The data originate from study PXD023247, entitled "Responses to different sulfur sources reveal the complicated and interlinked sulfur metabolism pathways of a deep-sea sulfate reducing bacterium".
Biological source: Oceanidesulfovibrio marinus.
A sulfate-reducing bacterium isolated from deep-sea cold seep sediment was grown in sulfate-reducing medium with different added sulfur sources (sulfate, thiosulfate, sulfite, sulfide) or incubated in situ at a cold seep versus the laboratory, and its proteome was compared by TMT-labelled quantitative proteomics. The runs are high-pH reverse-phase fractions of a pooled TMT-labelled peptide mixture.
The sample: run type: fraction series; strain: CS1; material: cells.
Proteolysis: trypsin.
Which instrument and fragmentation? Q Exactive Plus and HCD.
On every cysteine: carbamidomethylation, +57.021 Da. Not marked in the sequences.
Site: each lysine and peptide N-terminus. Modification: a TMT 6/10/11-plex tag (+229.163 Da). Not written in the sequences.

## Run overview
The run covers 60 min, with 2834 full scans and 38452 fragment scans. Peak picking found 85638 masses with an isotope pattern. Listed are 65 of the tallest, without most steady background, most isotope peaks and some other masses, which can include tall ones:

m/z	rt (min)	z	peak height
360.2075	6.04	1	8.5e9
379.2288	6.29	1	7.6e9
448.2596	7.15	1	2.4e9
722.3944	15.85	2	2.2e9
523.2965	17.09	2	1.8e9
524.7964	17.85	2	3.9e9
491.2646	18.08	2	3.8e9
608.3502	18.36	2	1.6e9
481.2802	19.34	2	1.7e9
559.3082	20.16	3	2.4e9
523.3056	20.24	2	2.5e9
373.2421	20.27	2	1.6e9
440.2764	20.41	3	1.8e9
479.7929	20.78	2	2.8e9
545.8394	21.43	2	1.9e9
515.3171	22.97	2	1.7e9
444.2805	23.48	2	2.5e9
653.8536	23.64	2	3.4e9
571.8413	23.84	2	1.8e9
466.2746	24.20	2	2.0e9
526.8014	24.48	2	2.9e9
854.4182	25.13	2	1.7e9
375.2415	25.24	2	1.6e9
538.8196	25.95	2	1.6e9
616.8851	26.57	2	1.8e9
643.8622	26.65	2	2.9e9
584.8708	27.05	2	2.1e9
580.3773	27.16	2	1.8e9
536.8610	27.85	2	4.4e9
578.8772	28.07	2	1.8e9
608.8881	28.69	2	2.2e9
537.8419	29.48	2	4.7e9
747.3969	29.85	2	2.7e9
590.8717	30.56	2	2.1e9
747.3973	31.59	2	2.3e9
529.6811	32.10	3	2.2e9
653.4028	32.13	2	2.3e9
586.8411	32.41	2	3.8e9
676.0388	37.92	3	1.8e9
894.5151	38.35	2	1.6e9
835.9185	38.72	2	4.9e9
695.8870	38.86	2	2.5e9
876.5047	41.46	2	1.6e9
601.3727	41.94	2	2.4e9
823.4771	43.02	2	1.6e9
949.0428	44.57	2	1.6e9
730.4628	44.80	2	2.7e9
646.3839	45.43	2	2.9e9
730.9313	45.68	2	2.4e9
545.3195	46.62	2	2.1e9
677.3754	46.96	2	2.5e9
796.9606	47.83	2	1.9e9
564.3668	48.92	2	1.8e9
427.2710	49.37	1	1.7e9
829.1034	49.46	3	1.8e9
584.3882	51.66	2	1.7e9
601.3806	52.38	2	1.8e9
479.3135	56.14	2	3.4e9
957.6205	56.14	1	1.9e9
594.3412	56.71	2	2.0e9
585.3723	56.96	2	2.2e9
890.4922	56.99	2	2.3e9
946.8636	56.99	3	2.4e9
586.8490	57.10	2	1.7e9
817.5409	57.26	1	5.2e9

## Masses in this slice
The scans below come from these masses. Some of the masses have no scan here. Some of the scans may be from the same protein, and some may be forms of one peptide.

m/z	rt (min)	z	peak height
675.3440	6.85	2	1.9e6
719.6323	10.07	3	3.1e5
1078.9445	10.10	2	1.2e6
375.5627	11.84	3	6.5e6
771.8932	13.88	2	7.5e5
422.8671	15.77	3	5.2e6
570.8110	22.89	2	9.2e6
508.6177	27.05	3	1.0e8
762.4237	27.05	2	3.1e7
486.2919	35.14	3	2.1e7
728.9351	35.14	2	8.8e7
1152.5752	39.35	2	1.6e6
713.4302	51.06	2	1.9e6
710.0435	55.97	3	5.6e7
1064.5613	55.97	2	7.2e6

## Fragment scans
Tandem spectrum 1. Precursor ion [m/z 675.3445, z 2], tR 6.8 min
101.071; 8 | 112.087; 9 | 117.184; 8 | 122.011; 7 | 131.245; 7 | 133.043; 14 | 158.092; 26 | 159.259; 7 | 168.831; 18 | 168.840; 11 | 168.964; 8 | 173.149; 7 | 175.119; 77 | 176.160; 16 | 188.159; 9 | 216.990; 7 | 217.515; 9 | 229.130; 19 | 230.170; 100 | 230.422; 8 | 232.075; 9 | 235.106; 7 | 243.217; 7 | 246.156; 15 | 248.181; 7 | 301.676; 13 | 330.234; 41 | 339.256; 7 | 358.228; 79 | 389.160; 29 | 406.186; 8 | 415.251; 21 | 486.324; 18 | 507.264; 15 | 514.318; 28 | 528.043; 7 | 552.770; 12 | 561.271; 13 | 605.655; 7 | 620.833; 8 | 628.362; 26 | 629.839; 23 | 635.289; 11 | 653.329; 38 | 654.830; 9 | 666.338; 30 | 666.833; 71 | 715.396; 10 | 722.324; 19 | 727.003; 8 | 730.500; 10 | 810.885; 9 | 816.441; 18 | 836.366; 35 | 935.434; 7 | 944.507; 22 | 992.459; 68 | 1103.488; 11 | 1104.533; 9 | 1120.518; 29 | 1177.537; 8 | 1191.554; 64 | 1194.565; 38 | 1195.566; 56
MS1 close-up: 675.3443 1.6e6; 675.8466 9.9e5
Best candidate: QGVNSTQCAR
Assignment confidence: very high, 99%
Other candidates: none close
Source protein: Molybdopterin oxidoreductase (E8L03_03125, A0ABX6NBL4)
Fragment matches:
y1 175.119
y2 246.156
y3 406.186
y5 635.289
y6 722.324
y7 836.366
y8 935.434
y9 992.459
b1 358.228
b2 415.251
b3 514.318
b4 628.362
b5 715.396
b6 816.441
b7 944.507
b8 1104.533
y1-NH3 158.092
y2-NH3 229.130
y3-NH3 389.160
a1 330.234
a3 486.324
precursor-H2O²⁺ 666.338
precursor-NH3²⁺ 666.833
CA internal 232.075
imm Q 101.071
imm R-NH3 112.087
imm C(cam) 133.043
tag ion 230.170

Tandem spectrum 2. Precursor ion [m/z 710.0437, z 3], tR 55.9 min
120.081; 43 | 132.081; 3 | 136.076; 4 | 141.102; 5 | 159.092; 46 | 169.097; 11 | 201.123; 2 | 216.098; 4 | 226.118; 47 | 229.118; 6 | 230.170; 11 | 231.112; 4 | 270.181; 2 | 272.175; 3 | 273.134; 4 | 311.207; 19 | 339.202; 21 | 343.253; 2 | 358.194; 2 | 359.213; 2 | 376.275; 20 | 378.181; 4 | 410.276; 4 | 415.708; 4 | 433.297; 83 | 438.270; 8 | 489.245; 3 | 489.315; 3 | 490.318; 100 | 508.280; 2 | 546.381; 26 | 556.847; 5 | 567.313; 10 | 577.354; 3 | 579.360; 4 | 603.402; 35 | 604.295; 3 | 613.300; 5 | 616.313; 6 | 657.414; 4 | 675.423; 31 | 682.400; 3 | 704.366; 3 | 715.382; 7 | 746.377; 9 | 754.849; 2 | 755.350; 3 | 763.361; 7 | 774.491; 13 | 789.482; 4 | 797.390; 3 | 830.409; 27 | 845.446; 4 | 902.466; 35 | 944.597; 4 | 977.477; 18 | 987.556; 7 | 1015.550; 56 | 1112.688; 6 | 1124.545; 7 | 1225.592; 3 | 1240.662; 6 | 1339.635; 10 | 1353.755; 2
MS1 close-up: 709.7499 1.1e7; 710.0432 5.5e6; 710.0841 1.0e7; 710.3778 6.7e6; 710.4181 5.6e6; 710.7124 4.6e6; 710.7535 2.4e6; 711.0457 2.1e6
Best candidate: EQEVDFFTNWIGGK
Assignment confidence: very high, 99%
Other candidates: none close
Source protein: Glutamate synthase (NADPH), homotetrameric (gltA, A0A6P1ZBI1)
Fragment matches:
y1 376.275
y2 433.297
y3 490.318
y4 603.402
y5 789.482
b1 359.213
b3 616.313
b4 715.382
b5 830.409
b6 977.477
b7 1124.545
b8 1225.592
b9 1339.635
y8-H2O²⁺ 567.313
precursor-NH3³⁺ 704.366
EV-CO internal 201.123
TN internal 216.098
EV internal 229.118
imm F 120.081
imm W 159.092
tag ion 230.170

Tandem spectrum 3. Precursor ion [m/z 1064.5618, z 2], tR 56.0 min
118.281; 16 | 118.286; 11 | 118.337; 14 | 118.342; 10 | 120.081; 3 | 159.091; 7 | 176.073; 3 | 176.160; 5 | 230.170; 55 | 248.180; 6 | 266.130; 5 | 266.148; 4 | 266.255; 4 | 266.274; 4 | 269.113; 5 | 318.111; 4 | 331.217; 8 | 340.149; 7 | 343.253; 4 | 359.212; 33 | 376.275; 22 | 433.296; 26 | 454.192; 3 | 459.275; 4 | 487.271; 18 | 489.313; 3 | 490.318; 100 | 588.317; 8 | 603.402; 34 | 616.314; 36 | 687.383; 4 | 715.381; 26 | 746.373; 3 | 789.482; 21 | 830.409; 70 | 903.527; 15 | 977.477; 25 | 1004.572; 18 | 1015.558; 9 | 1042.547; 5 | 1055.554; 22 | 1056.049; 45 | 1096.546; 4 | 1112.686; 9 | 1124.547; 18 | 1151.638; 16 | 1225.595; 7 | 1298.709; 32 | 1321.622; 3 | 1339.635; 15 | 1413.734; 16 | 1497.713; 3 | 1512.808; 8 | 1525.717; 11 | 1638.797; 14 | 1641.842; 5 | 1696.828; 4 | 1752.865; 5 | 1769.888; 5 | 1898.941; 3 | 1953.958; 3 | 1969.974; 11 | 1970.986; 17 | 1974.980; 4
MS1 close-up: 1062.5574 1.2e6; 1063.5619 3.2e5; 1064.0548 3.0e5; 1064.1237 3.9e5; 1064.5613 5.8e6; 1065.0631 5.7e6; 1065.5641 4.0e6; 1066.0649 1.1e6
The same neutral mass as scan 2, in a different charge state and at about the same time. The peaks in common include scan 2's b7, b8, b9, y1, y2, y3, y4 and y5.
Best candidate: EQEVDFFTNWIGGK
Assignment confidence: very high, 99%
Other candidates: none close
Source protein: Glutamate synthase (NADPH), homotetrameric (gltA, A0A6P1ZBI1)
Fragment matches:
y1 376.275
y2 433.296
y3 490.318
y4 603.402
y5 789.482
y6 903.527
y7 1004.572
y8 1151.638
y9 1298.709
y10 1413.734
y11 1512.808
y12 1641.842
b1 359.212
b2 487.271
b3 616.314
b4 715.381
b5 830.409
b6 977.477
b7 1124.547
b8 1225.595
b9 1339.635
b10 1525.717
b11 1638.797
b9-H2O 1321.622
a1 331.217
a2 459.275
a3 588.317
a4 687.383
a7 1096.546
a10 1497.713
precursor-H2O²⁺ 1055.554
precursor-NH3²⁺ 1056.049
imm F 120.081
imm W 159.091
tag ion 230.170

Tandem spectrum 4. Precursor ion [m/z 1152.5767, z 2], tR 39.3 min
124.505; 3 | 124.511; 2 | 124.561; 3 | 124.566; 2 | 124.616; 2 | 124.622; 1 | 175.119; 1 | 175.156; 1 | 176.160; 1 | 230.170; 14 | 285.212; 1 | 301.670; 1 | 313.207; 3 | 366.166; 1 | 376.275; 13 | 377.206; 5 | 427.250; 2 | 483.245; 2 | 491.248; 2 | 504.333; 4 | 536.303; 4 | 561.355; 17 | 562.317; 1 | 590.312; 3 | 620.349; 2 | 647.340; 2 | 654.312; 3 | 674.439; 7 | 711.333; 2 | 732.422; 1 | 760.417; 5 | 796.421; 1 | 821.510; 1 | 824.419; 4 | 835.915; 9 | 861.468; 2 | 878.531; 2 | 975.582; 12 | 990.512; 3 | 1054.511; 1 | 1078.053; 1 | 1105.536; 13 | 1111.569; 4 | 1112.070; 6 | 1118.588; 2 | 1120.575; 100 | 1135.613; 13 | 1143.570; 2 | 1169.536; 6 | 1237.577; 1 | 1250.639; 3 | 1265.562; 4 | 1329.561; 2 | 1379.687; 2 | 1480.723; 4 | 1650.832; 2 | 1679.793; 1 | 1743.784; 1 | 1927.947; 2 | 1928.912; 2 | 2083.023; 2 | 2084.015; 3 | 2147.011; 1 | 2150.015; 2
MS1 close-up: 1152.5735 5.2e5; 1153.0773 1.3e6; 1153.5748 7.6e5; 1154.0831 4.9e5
Best candidate: unassigned

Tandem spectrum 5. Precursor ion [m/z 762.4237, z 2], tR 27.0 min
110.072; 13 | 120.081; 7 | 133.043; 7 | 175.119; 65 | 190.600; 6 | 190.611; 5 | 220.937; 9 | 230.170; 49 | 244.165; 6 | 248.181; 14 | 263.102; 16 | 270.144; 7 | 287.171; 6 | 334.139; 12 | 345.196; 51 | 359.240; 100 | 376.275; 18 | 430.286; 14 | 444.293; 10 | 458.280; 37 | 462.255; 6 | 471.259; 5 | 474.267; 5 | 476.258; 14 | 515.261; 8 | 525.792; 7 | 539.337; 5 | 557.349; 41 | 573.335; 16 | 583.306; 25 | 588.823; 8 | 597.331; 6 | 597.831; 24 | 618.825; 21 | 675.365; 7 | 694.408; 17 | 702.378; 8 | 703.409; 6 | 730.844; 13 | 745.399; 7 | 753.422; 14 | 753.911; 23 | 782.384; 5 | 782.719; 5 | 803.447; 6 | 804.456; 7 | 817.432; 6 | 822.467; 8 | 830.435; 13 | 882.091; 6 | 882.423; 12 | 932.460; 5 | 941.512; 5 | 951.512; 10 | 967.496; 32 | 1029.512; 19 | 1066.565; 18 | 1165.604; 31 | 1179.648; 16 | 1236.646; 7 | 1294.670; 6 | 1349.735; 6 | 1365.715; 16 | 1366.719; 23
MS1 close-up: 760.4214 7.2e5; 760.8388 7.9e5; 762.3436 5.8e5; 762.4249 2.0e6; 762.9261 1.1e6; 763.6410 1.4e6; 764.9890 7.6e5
Best candidate: DIVHQEVDALR
Assignment confidence: very high, 99%
Other candidates: none close
Source protein: Glutamate synthase (NADPH), homotetrameric (gltA, A0A6P1ZBI1)
Fragment matches:
y1 175.119
y3 359.240
y4 474.267
y5 573.335
y5²⁺ 287.171
y6 702.378
y7 830.435
y8 967.496
y9 1066.565
y10 1179.648
b1 345.196
b2 458.280
b3 557.349
b4 694.408
b5 822.467
b6 951.512
b6²⁺ 476.258
b7²⁺ 525.792
b8 1165.604
b8²⁺ 583.306
b9 1236.646
b9²⁺ 618.825
b10 1349.735
b10²⁺ 675.365
b3-H2O 539.337
b5-H2O 804.456
a2 430.286
precursor-H2O²⁺ 753.422
precursor-NH3²⁺ 753.911
imm H 110.072
tag ion 230.170

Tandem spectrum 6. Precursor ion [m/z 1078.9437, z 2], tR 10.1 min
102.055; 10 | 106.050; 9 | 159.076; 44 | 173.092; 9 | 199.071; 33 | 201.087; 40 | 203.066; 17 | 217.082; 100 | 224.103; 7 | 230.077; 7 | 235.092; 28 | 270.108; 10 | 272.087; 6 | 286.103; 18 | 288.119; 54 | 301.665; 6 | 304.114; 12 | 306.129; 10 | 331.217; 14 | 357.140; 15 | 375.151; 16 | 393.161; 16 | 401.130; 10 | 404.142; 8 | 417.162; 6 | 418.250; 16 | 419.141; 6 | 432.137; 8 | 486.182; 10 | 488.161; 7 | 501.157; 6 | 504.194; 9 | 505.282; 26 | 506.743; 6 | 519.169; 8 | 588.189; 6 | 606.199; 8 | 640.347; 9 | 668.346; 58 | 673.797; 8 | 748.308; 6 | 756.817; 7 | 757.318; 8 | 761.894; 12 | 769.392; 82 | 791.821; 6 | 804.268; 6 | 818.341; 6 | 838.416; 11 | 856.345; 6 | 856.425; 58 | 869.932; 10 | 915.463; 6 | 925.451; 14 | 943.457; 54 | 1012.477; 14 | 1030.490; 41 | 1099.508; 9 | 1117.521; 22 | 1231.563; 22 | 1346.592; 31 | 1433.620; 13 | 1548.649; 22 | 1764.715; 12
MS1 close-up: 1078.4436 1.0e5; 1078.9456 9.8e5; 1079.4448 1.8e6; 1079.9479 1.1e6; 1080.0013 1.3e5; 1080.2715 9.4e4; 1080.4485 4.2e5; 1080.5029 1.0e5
Best candidate: TSSYTSSSSNDSDSESAES
Assignment confidence: very high, 99%
Other candidates: none close
Source protein: LapA family protein (DQK91_06275, A0A6P1ZM52)
Fragment matches:
y1 106.050
y2 235.092
y3 306.129
y4 393.161
b1 331.217
b2 418.250
b3 505.282
b4 668.346
b5 769.392
b6 856.425
b7 943.457
b8 1030.490
b9 1117.521
b10 1231.563
b11 1346.592
b12 1433.620
b13 1548.649
b15 1764.715
y2-H2O 217.082
y3-H2O 288.119
y4-H2O 375.151
y5-H2O 504.194
b6-H2O 838.416
b7-H2O 925.451
b8-H2O 1012.477
b9-H2O 1099.508
a4 640.347
a7 915.463
SA internal 159.076
AE-CO internal 173.092
AE internal 201.087
DS internal 203.066
ND internal 230.077
SES-H2O internal 286.103
SES internal 304.114
SSND internal 404.142
ESAE internal 417.162
SDSE internal 419.141
NDSD internal 432.137
imm E 102.055

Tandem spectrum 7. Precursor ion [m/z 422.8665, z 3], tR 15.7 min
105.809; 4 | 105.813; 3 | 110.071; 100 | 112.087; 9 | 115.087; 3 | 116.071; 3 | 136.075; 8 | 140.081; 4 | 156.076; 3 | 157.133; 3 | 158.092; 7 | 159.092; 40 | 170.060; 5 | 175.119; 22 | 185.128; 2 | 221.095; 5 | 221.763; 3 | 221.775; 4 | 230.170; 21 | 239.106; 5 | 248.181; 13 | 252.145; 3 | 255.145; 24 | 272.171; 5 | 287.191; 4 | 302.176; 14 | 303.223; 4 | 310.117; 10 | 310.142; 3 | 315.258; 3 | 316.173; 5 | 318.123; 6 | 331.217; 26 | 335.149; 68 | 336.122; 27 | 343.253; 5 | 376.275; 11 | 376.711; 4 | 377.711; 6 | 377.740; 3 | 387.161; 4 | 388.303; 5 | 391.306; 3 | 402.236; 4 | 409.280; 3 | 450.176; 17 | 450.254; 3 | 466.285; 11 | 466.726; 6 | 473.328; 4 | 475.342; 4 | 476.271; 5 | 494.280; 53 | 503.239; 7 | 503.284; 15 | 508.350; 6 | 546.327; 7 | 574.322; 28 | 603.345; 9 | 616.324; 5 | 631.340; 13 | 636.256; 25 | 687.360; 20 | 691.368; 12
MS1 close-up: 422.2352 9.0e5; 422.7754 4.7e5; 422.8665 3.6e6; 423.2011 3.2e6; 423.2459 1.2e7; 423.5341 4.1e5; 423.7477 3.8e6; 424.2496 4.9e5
Best candidate: TYHWDCR
Assignment confidence: very high, 99%
Other candidates: none close
Source protein: Molybdopterin oxidoreductase (E8L03_03125, A0ABX6NBL4)
Fragment matches:
y1 175.119
y2 335.149
y3 450.176
y4 636.256
y5²⁺ 387.161
b1 331.217
b2 494.280
b3 631.340
b3²⁺ 316.173
b5²⁺ 466.726
y1-NH3 158.092
y2-NH3 318.123
y4-NH3²⁺ 310.117
b2-H2O 476.271
a1 303.223
a2 466.285
a3 603.345
imm H 110.071
imm R-NH3 112.087
imm Y 136.075
imm W 159.092
tag ion 230.170

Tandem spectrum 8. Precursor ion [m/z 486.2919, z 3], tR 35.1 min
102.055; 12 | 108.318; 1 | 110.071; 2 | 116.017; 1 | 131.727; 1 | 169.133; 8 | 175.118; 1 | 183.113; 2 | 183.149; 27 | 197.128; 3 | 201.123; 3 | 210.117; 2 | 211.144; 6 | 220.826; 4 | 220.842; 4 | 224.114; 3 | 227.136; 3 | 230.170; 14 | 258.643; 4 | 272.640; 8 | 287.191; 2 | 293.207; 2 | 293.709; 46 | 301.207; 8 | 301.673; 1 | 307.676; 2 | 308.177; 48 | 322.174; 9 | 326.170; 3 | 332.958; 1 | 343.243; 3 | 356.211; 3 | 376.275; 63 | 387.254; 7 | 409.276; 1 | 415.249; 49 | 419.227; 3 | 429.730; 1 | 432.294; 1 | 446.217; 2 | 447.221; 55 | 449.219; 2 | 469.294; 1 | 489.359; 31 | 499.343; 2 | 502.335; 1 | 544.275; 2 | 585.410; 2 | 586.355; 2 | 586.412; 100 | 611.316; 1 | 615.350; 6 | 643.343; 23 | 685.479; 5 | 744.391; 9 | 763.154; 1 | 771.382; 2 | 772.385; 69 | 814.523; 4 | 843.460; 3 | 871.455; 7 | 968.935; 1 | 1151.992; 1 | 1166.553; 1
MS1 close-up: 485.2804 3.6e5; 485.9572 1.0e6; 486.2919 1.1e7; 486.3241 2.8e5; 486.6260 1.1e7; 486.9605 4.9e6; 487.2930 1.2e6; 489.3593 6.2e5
Best candidate: GCPVEVPIK
Assignment confidence: very high, 99%
Other candidates: none close
Source protein: Glutamate synthase (NADPH), homotetrameric (gltA, A0A6P1ZBI1)
Fragment matches:
y1 376.275
y2 489.359
y3 586.412
y3²⁺ 293.709
y4 685.479
y4²⁺ 343.243
y5 814.523
b1 287.191
b2 447.221
b3 544.275
b4 643.343
b5 772.385
b6 871.455
a2 419.227
a4 615.350
a5 744.391
a6 843.460
PV-CO internal 169.133
PI-CO internal 183.149
PV internal 197.128
PI internal 211.144
PVE internal 326.170
imm E 102.055
tag ion 230.170

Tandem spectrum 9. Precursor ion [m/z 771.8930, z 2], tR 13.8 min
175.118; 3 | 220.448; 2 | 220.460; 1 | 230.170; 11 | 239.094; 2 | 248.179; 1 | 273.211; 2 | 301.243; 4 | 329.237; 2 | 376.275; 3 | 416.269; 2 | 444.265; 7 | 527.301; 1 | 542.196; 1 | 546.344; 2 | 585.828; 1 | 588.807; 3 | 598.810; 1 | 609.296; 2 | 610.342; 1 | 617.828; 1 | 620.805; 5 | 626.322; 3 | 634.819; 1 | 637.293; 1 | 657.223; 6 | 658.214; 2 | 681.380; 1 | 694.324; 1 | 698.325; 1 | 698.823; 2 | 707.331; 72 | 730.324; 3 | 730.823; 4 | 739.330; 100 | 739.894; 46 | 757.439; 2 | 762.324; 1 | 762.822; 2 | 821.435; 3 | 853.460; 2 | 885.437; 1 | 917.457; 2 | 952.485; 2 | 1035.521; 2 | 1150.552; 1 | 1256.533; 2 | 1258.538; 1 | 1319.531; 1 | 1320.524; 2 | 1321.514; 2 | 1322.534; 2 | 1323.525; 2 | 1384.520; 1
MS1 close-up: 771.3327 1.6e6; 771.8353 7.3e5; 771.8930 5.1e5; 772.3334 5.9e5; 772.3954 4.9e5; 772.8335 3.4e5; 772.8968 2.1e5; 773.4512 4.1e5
Best candidate: VDM(ox)PTQPPQER
Assignment confidence: high, 90%
Other candidates: none close
Source protein: Glutamate synthase (NADPH), homotetrameric (gltA, A0A6P1ZBI1)
Fragment matches:
y1 175.118
y5 626.322
y8 952.485
b1 329.237
b2 444.265
b6 917.457
y5-NH3 609.296
y9-CH4SO 1035.521
y10-CH4SO 1150.552
b3-CH4SO 527.301
b6-CH4SO 853.460
a1 301.243
a2 416.269
precursor-CH4SO²⁺ 739.894
tag ion 230.170

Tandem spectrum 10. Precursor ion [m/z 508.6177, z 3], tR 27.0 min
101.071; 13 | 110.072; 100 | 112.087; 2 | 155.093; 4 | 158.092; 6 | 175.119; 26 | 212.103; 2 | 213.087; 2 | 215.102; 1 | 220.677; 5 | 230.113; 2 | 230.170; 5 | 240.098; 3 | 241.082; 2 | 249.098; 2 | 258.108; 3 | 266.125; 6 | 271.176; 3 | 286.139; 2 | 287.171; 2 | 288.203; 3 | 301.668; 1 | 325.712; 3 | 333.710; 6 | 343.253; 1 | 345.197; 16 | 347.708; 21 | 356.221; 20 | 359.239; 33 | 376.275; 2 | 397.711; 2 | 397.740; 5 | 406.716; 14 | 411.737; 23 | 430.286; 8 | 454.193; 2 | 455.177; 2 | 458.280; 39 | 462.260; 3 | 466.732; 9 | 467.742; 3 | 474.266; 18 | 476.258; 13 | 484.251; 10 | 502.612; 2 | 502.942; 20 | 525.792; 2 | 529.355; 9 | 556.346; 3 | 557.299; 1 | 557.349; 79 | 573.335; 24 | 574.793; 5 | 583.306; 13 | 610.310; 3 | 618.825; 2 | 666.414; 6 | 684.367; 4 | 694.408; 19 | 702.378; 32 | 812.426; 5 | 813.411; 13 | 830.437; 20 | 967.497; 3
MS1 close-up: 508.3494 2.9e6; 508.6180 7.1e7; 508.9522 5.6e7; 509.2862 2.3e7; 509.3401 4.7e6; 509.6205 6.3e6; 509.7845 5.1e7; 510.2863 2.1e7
The same neutral mass as scan 5, at another charge and at about the same time. Recurring here: that scan's y1, y3, y4, y5, y5²⁺, y6, y7 and y8.
Best candidate: DIVHQEVDALR
Assignment confidence: very high, 99%
Other candidates: none close
Source protein: Glutamate synthase (NADPH), homotetrameric (gltA, A0A6P1ZBI1)
Fragment matches:
y1 175.119
y2 288.203
y3 359.239
y4 474.266
y5 573.335
y5²⁺ 287.171
y6 702.378
y7 830.437
y8 967.497
y8²⁺ 484.251
b1 345.197
b2 458.280
b3 557.349
b4 694.408
b4²⁺ 347.708
b5²⁺ 411.737
b6²⁺ 476.258
b7²⁺ 525.792
b8²⁺ 583.306
b9²⁺ 618.825
y1-NH3 158.092
y2-NH3 271.176
y6-H2O 684.367
y7-H2O 812.426
y7-NH3 813.411
y7-H2O²⁺ 406.716
b6-NH3²⁺ 467.742
b8-NH3²⁺ 574.793
b9-NH3²⁺ 610.310
a2 430.286
a3 529.355
a4 666.414
precursor-H2O³⁺ 502.612
precursor-NH3³⁺ 502.942
VD internal 215.102
QE-CO internal 230.113
QE-H2O internal 240.098
QE internal 258.108
HQ internal 266.125
VDA internal 286.139
imm Q 101.071
imm H 110.072
imm R-NH3 112.087
tag ion 230.170

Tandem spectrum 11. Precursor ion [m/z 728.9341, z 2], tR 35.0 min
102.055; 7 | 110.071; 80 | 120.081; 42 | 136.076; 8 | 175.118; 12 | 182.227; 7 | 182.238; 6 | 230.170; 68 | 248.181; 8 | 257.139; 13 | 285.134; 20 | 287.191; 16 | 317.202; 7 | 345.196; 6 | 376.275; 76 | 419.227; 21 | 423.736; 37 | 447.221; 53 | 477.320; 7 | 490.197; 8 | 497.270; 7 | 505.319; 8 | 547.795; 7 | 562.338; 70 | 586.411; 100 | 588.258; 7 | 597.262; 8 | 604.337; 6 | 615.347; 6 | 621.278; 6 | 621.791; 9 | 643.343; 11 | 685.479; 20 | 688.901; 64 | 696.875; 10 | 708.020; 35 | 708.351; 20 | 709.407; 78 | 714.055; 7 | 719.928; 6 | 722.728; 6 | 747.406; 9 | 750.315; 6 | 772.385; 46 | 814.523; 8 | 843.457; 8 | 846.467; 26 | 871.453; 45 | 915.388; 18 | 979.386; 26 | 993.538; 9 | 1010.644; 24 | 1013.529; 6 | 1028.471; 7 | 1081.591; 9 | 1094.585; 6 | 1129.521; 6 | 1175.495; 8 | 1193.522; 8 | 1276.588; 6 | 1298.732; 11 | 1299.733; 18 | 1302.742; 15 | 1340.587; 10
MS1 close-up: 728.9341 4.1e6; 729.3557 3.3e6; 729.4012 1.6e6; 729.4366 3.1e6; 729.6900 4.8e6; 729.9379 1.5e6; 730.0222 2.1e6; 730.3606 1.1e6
Same neutral mass as scan 8, at another charge and at about the same time. Recurring here: scan 8's b2, b4, b5, b6, y1, y3, y4 and y5.
Best candidate: GCPVEVPIK
Assignment confidence: very high, 99%
Other candidates: none close
Source protein: Glutamate synthase (NADPH), homotetrameric (gltA, A0A6P1ZBI1)
Fragment matches:
y1 376.275
y3 586.411
y4 685.479
y5 814.523
y7 1010.644
b1 287.191
b2 447.221
b4 643.343
b5 772.385
b6 871.453
b8 1081.591
a2 419.227
a4 615.347
a6 843.457
precursor-H2O²⁺ 719.928
imm E 102.055
tag ion 230.170
Another precursor seems to contribute: DM(ox)EENDITFHFGEK (3+, m/z 729.36): y2 505.319, y3 562.338, b3 621.278, y4 709.407, b4 750.315, y5 846.467, b6 979.386, y6 993.538, y7 1094.585, b8 1193.522, b9 1340.587

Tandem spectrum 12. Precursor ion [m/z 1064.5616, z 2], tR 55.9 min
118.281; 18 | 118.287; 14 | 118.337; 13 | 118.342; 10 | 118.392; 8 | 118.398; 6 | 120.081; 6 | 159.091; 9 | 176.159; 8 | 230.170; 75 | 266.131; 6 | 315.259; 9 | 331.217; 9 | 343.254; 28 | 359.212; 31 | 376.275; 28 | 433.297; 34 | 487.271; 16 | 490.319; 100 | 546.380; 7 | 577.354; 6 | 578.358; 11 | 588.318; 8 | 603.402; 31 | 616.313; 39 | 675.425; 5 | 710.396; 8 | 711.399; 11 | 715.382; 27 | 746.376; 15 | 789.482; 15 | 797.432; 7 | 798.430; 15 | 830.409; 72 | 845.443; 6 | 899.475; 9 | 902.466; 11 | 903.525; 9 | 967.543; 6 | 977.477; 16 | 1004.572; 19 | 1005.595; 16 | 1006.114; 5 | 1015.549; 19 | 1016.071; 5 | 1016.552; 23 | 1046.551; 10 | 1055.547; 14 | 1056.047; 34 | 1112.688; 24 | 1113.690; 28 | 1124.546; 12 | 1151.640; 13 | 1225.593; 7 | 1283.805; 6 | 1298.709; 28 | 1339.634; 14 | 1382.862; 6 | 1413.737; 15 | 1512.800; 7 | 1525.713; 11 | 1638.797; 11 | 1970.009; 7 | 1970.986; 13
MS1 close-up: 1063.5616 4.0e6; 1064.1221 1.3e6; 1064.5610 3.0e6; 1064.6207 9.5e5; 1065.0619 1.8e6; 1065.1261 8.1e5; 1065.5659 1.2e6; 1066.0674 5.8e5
Same precursor as scan 3 and at about the same time. Shared peaks include scan 3's y4, y5, y6, y7, y8, y9, y10 and y11.
Best candidate: EQEVDFFTNWIGGK
Assignment confidence: very high, 99%
Other candidates: none close
Source protein: Glutamate synthase (NADPH), homotetrameric (gltA, A0A6P1ZBI1)
Fragment matches:
y1 376.275
y2 433.297
y3 490.319
y4 603.402
y5 789.482
y6 903.525
y7 1004.572
y8 1151.640
y9 1298.709
y10 1413.737
y11 1512.800
b1 359.212
b2 487.271
b3 616.313
b4 715.382
b5 830.409
b6 977.477
b7 1124.546
b8 1225.593
b9 1339.634
b10 1525.713
b11 1638.797
a1 331.217
a3 588.318
precursor-H2O²⁺ 1055.547
precursor-NH3²⁺ 1056.047
imm F 120.081
imm W 159.091
tag ion 230.170

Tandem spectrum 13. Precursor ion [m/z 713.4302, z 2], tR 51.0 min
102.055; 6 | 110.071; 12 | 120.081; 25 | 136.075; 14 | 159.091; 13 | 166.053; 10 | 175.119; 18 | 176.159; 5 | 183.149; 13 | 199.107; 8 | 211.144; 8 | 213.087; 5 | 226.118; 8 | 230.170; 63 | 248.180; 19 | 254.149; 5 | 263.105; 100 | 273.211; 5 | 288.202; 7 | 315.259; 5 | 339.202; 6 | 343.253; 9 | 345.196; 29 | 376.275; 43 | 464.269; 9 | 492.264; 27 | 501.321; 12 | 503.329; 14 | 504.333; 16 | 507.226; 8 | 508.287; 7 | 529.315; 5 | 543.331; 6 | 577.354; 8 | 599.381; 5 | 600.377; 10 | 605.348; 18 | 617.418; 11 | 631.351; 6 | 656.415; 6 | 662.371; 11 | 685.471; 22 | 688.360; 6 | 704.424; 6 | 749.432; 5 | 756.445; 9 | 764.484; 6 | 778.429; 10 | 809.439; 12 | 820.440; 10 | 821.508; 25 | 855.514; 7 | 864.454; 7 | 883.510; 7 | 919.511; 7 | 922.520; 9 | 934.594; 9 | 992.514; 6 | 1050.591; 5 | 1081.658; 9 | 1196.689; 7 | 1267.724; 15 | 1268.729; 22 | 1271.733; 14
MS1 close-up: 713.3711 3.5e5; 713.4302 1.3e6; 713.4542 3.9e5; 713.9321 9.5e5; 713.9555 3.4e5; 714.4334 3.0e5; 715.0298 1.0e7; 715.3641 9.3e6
Best candidate: DFIGFLQK
Assignment confidence: very high, 99%
Other candidates: none close
Source protein: Glutamate synthase (NADPH), homotetrameric (gltA, A0A6P1ZBI1)
Fragment matches:
y1 376.275
y2 504.333
y3 617.418
y4 764.484
y5 821.508
y6 934.594
y7 1081.658
b1 345.196
b2 492.264
b3 605.348
b4 662.371
b5 809.439
b6 922.520
a2 464.269
a3 577.354
precursor-H2O²⁺ 704.424
imm F 120.081
tag ion 230.170

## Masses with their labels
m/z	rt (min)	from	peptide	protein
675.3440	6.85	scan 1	QGVNSTQCAR	Molybdopterin oxidoreductase (A0ABX6NBL4)
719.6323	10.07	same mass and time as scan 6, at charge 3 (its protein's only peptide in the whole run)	TSSYTSSSSNDSDSESAES	LapA family protein (A0A6P1ZM52) (rests on one peptide)
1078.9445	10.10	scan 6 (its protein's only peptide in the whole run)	TSSYTSSSSNDSDSESAES	LapA family protein (A0A6P1ZM52) (rests on one peptide)
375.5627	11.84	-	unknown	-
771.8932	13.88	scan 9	VDM(ox)PTQPPQER	gltA
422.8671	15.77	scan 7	TYHWDCR	Molybdopterin oxidoreductase (A0ABX6NBL4)
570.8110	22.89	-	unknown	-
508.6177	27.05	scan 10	DIVHQEVDALR	gltA
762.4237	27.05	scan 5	DIVHQEVDALR	gltA
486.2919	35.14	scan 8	GCPVEVPIK	gltA
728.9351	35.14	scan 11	GCPVEVPIK	gltA
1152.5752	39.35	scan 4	unknown	-
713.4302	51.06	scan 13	DFIGFLQK	gltA
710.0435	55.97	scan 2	EQEVDFFTNWIGGK	gltA
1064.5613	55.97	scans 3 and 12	EQEVDFFTNWIGGK	gltA

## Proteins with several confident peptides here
- Scans 1 and 7: 2 peptides of Molybdopterin oxidoreductase (E8L03_03125, A0ABX6NBL4). These scans cover residues 111-117 and 295-304 of its 732 residues.
- Scans 2, 3, 5, 8, 9, 10, 11, 12 and 13: 5 peptides of Glutamate synthase (NADPH), homotetrameric (gltA, A0A6P1ZBI1). These scans cover residues 19-29, 63-79 and 208-232 of its 483 residues.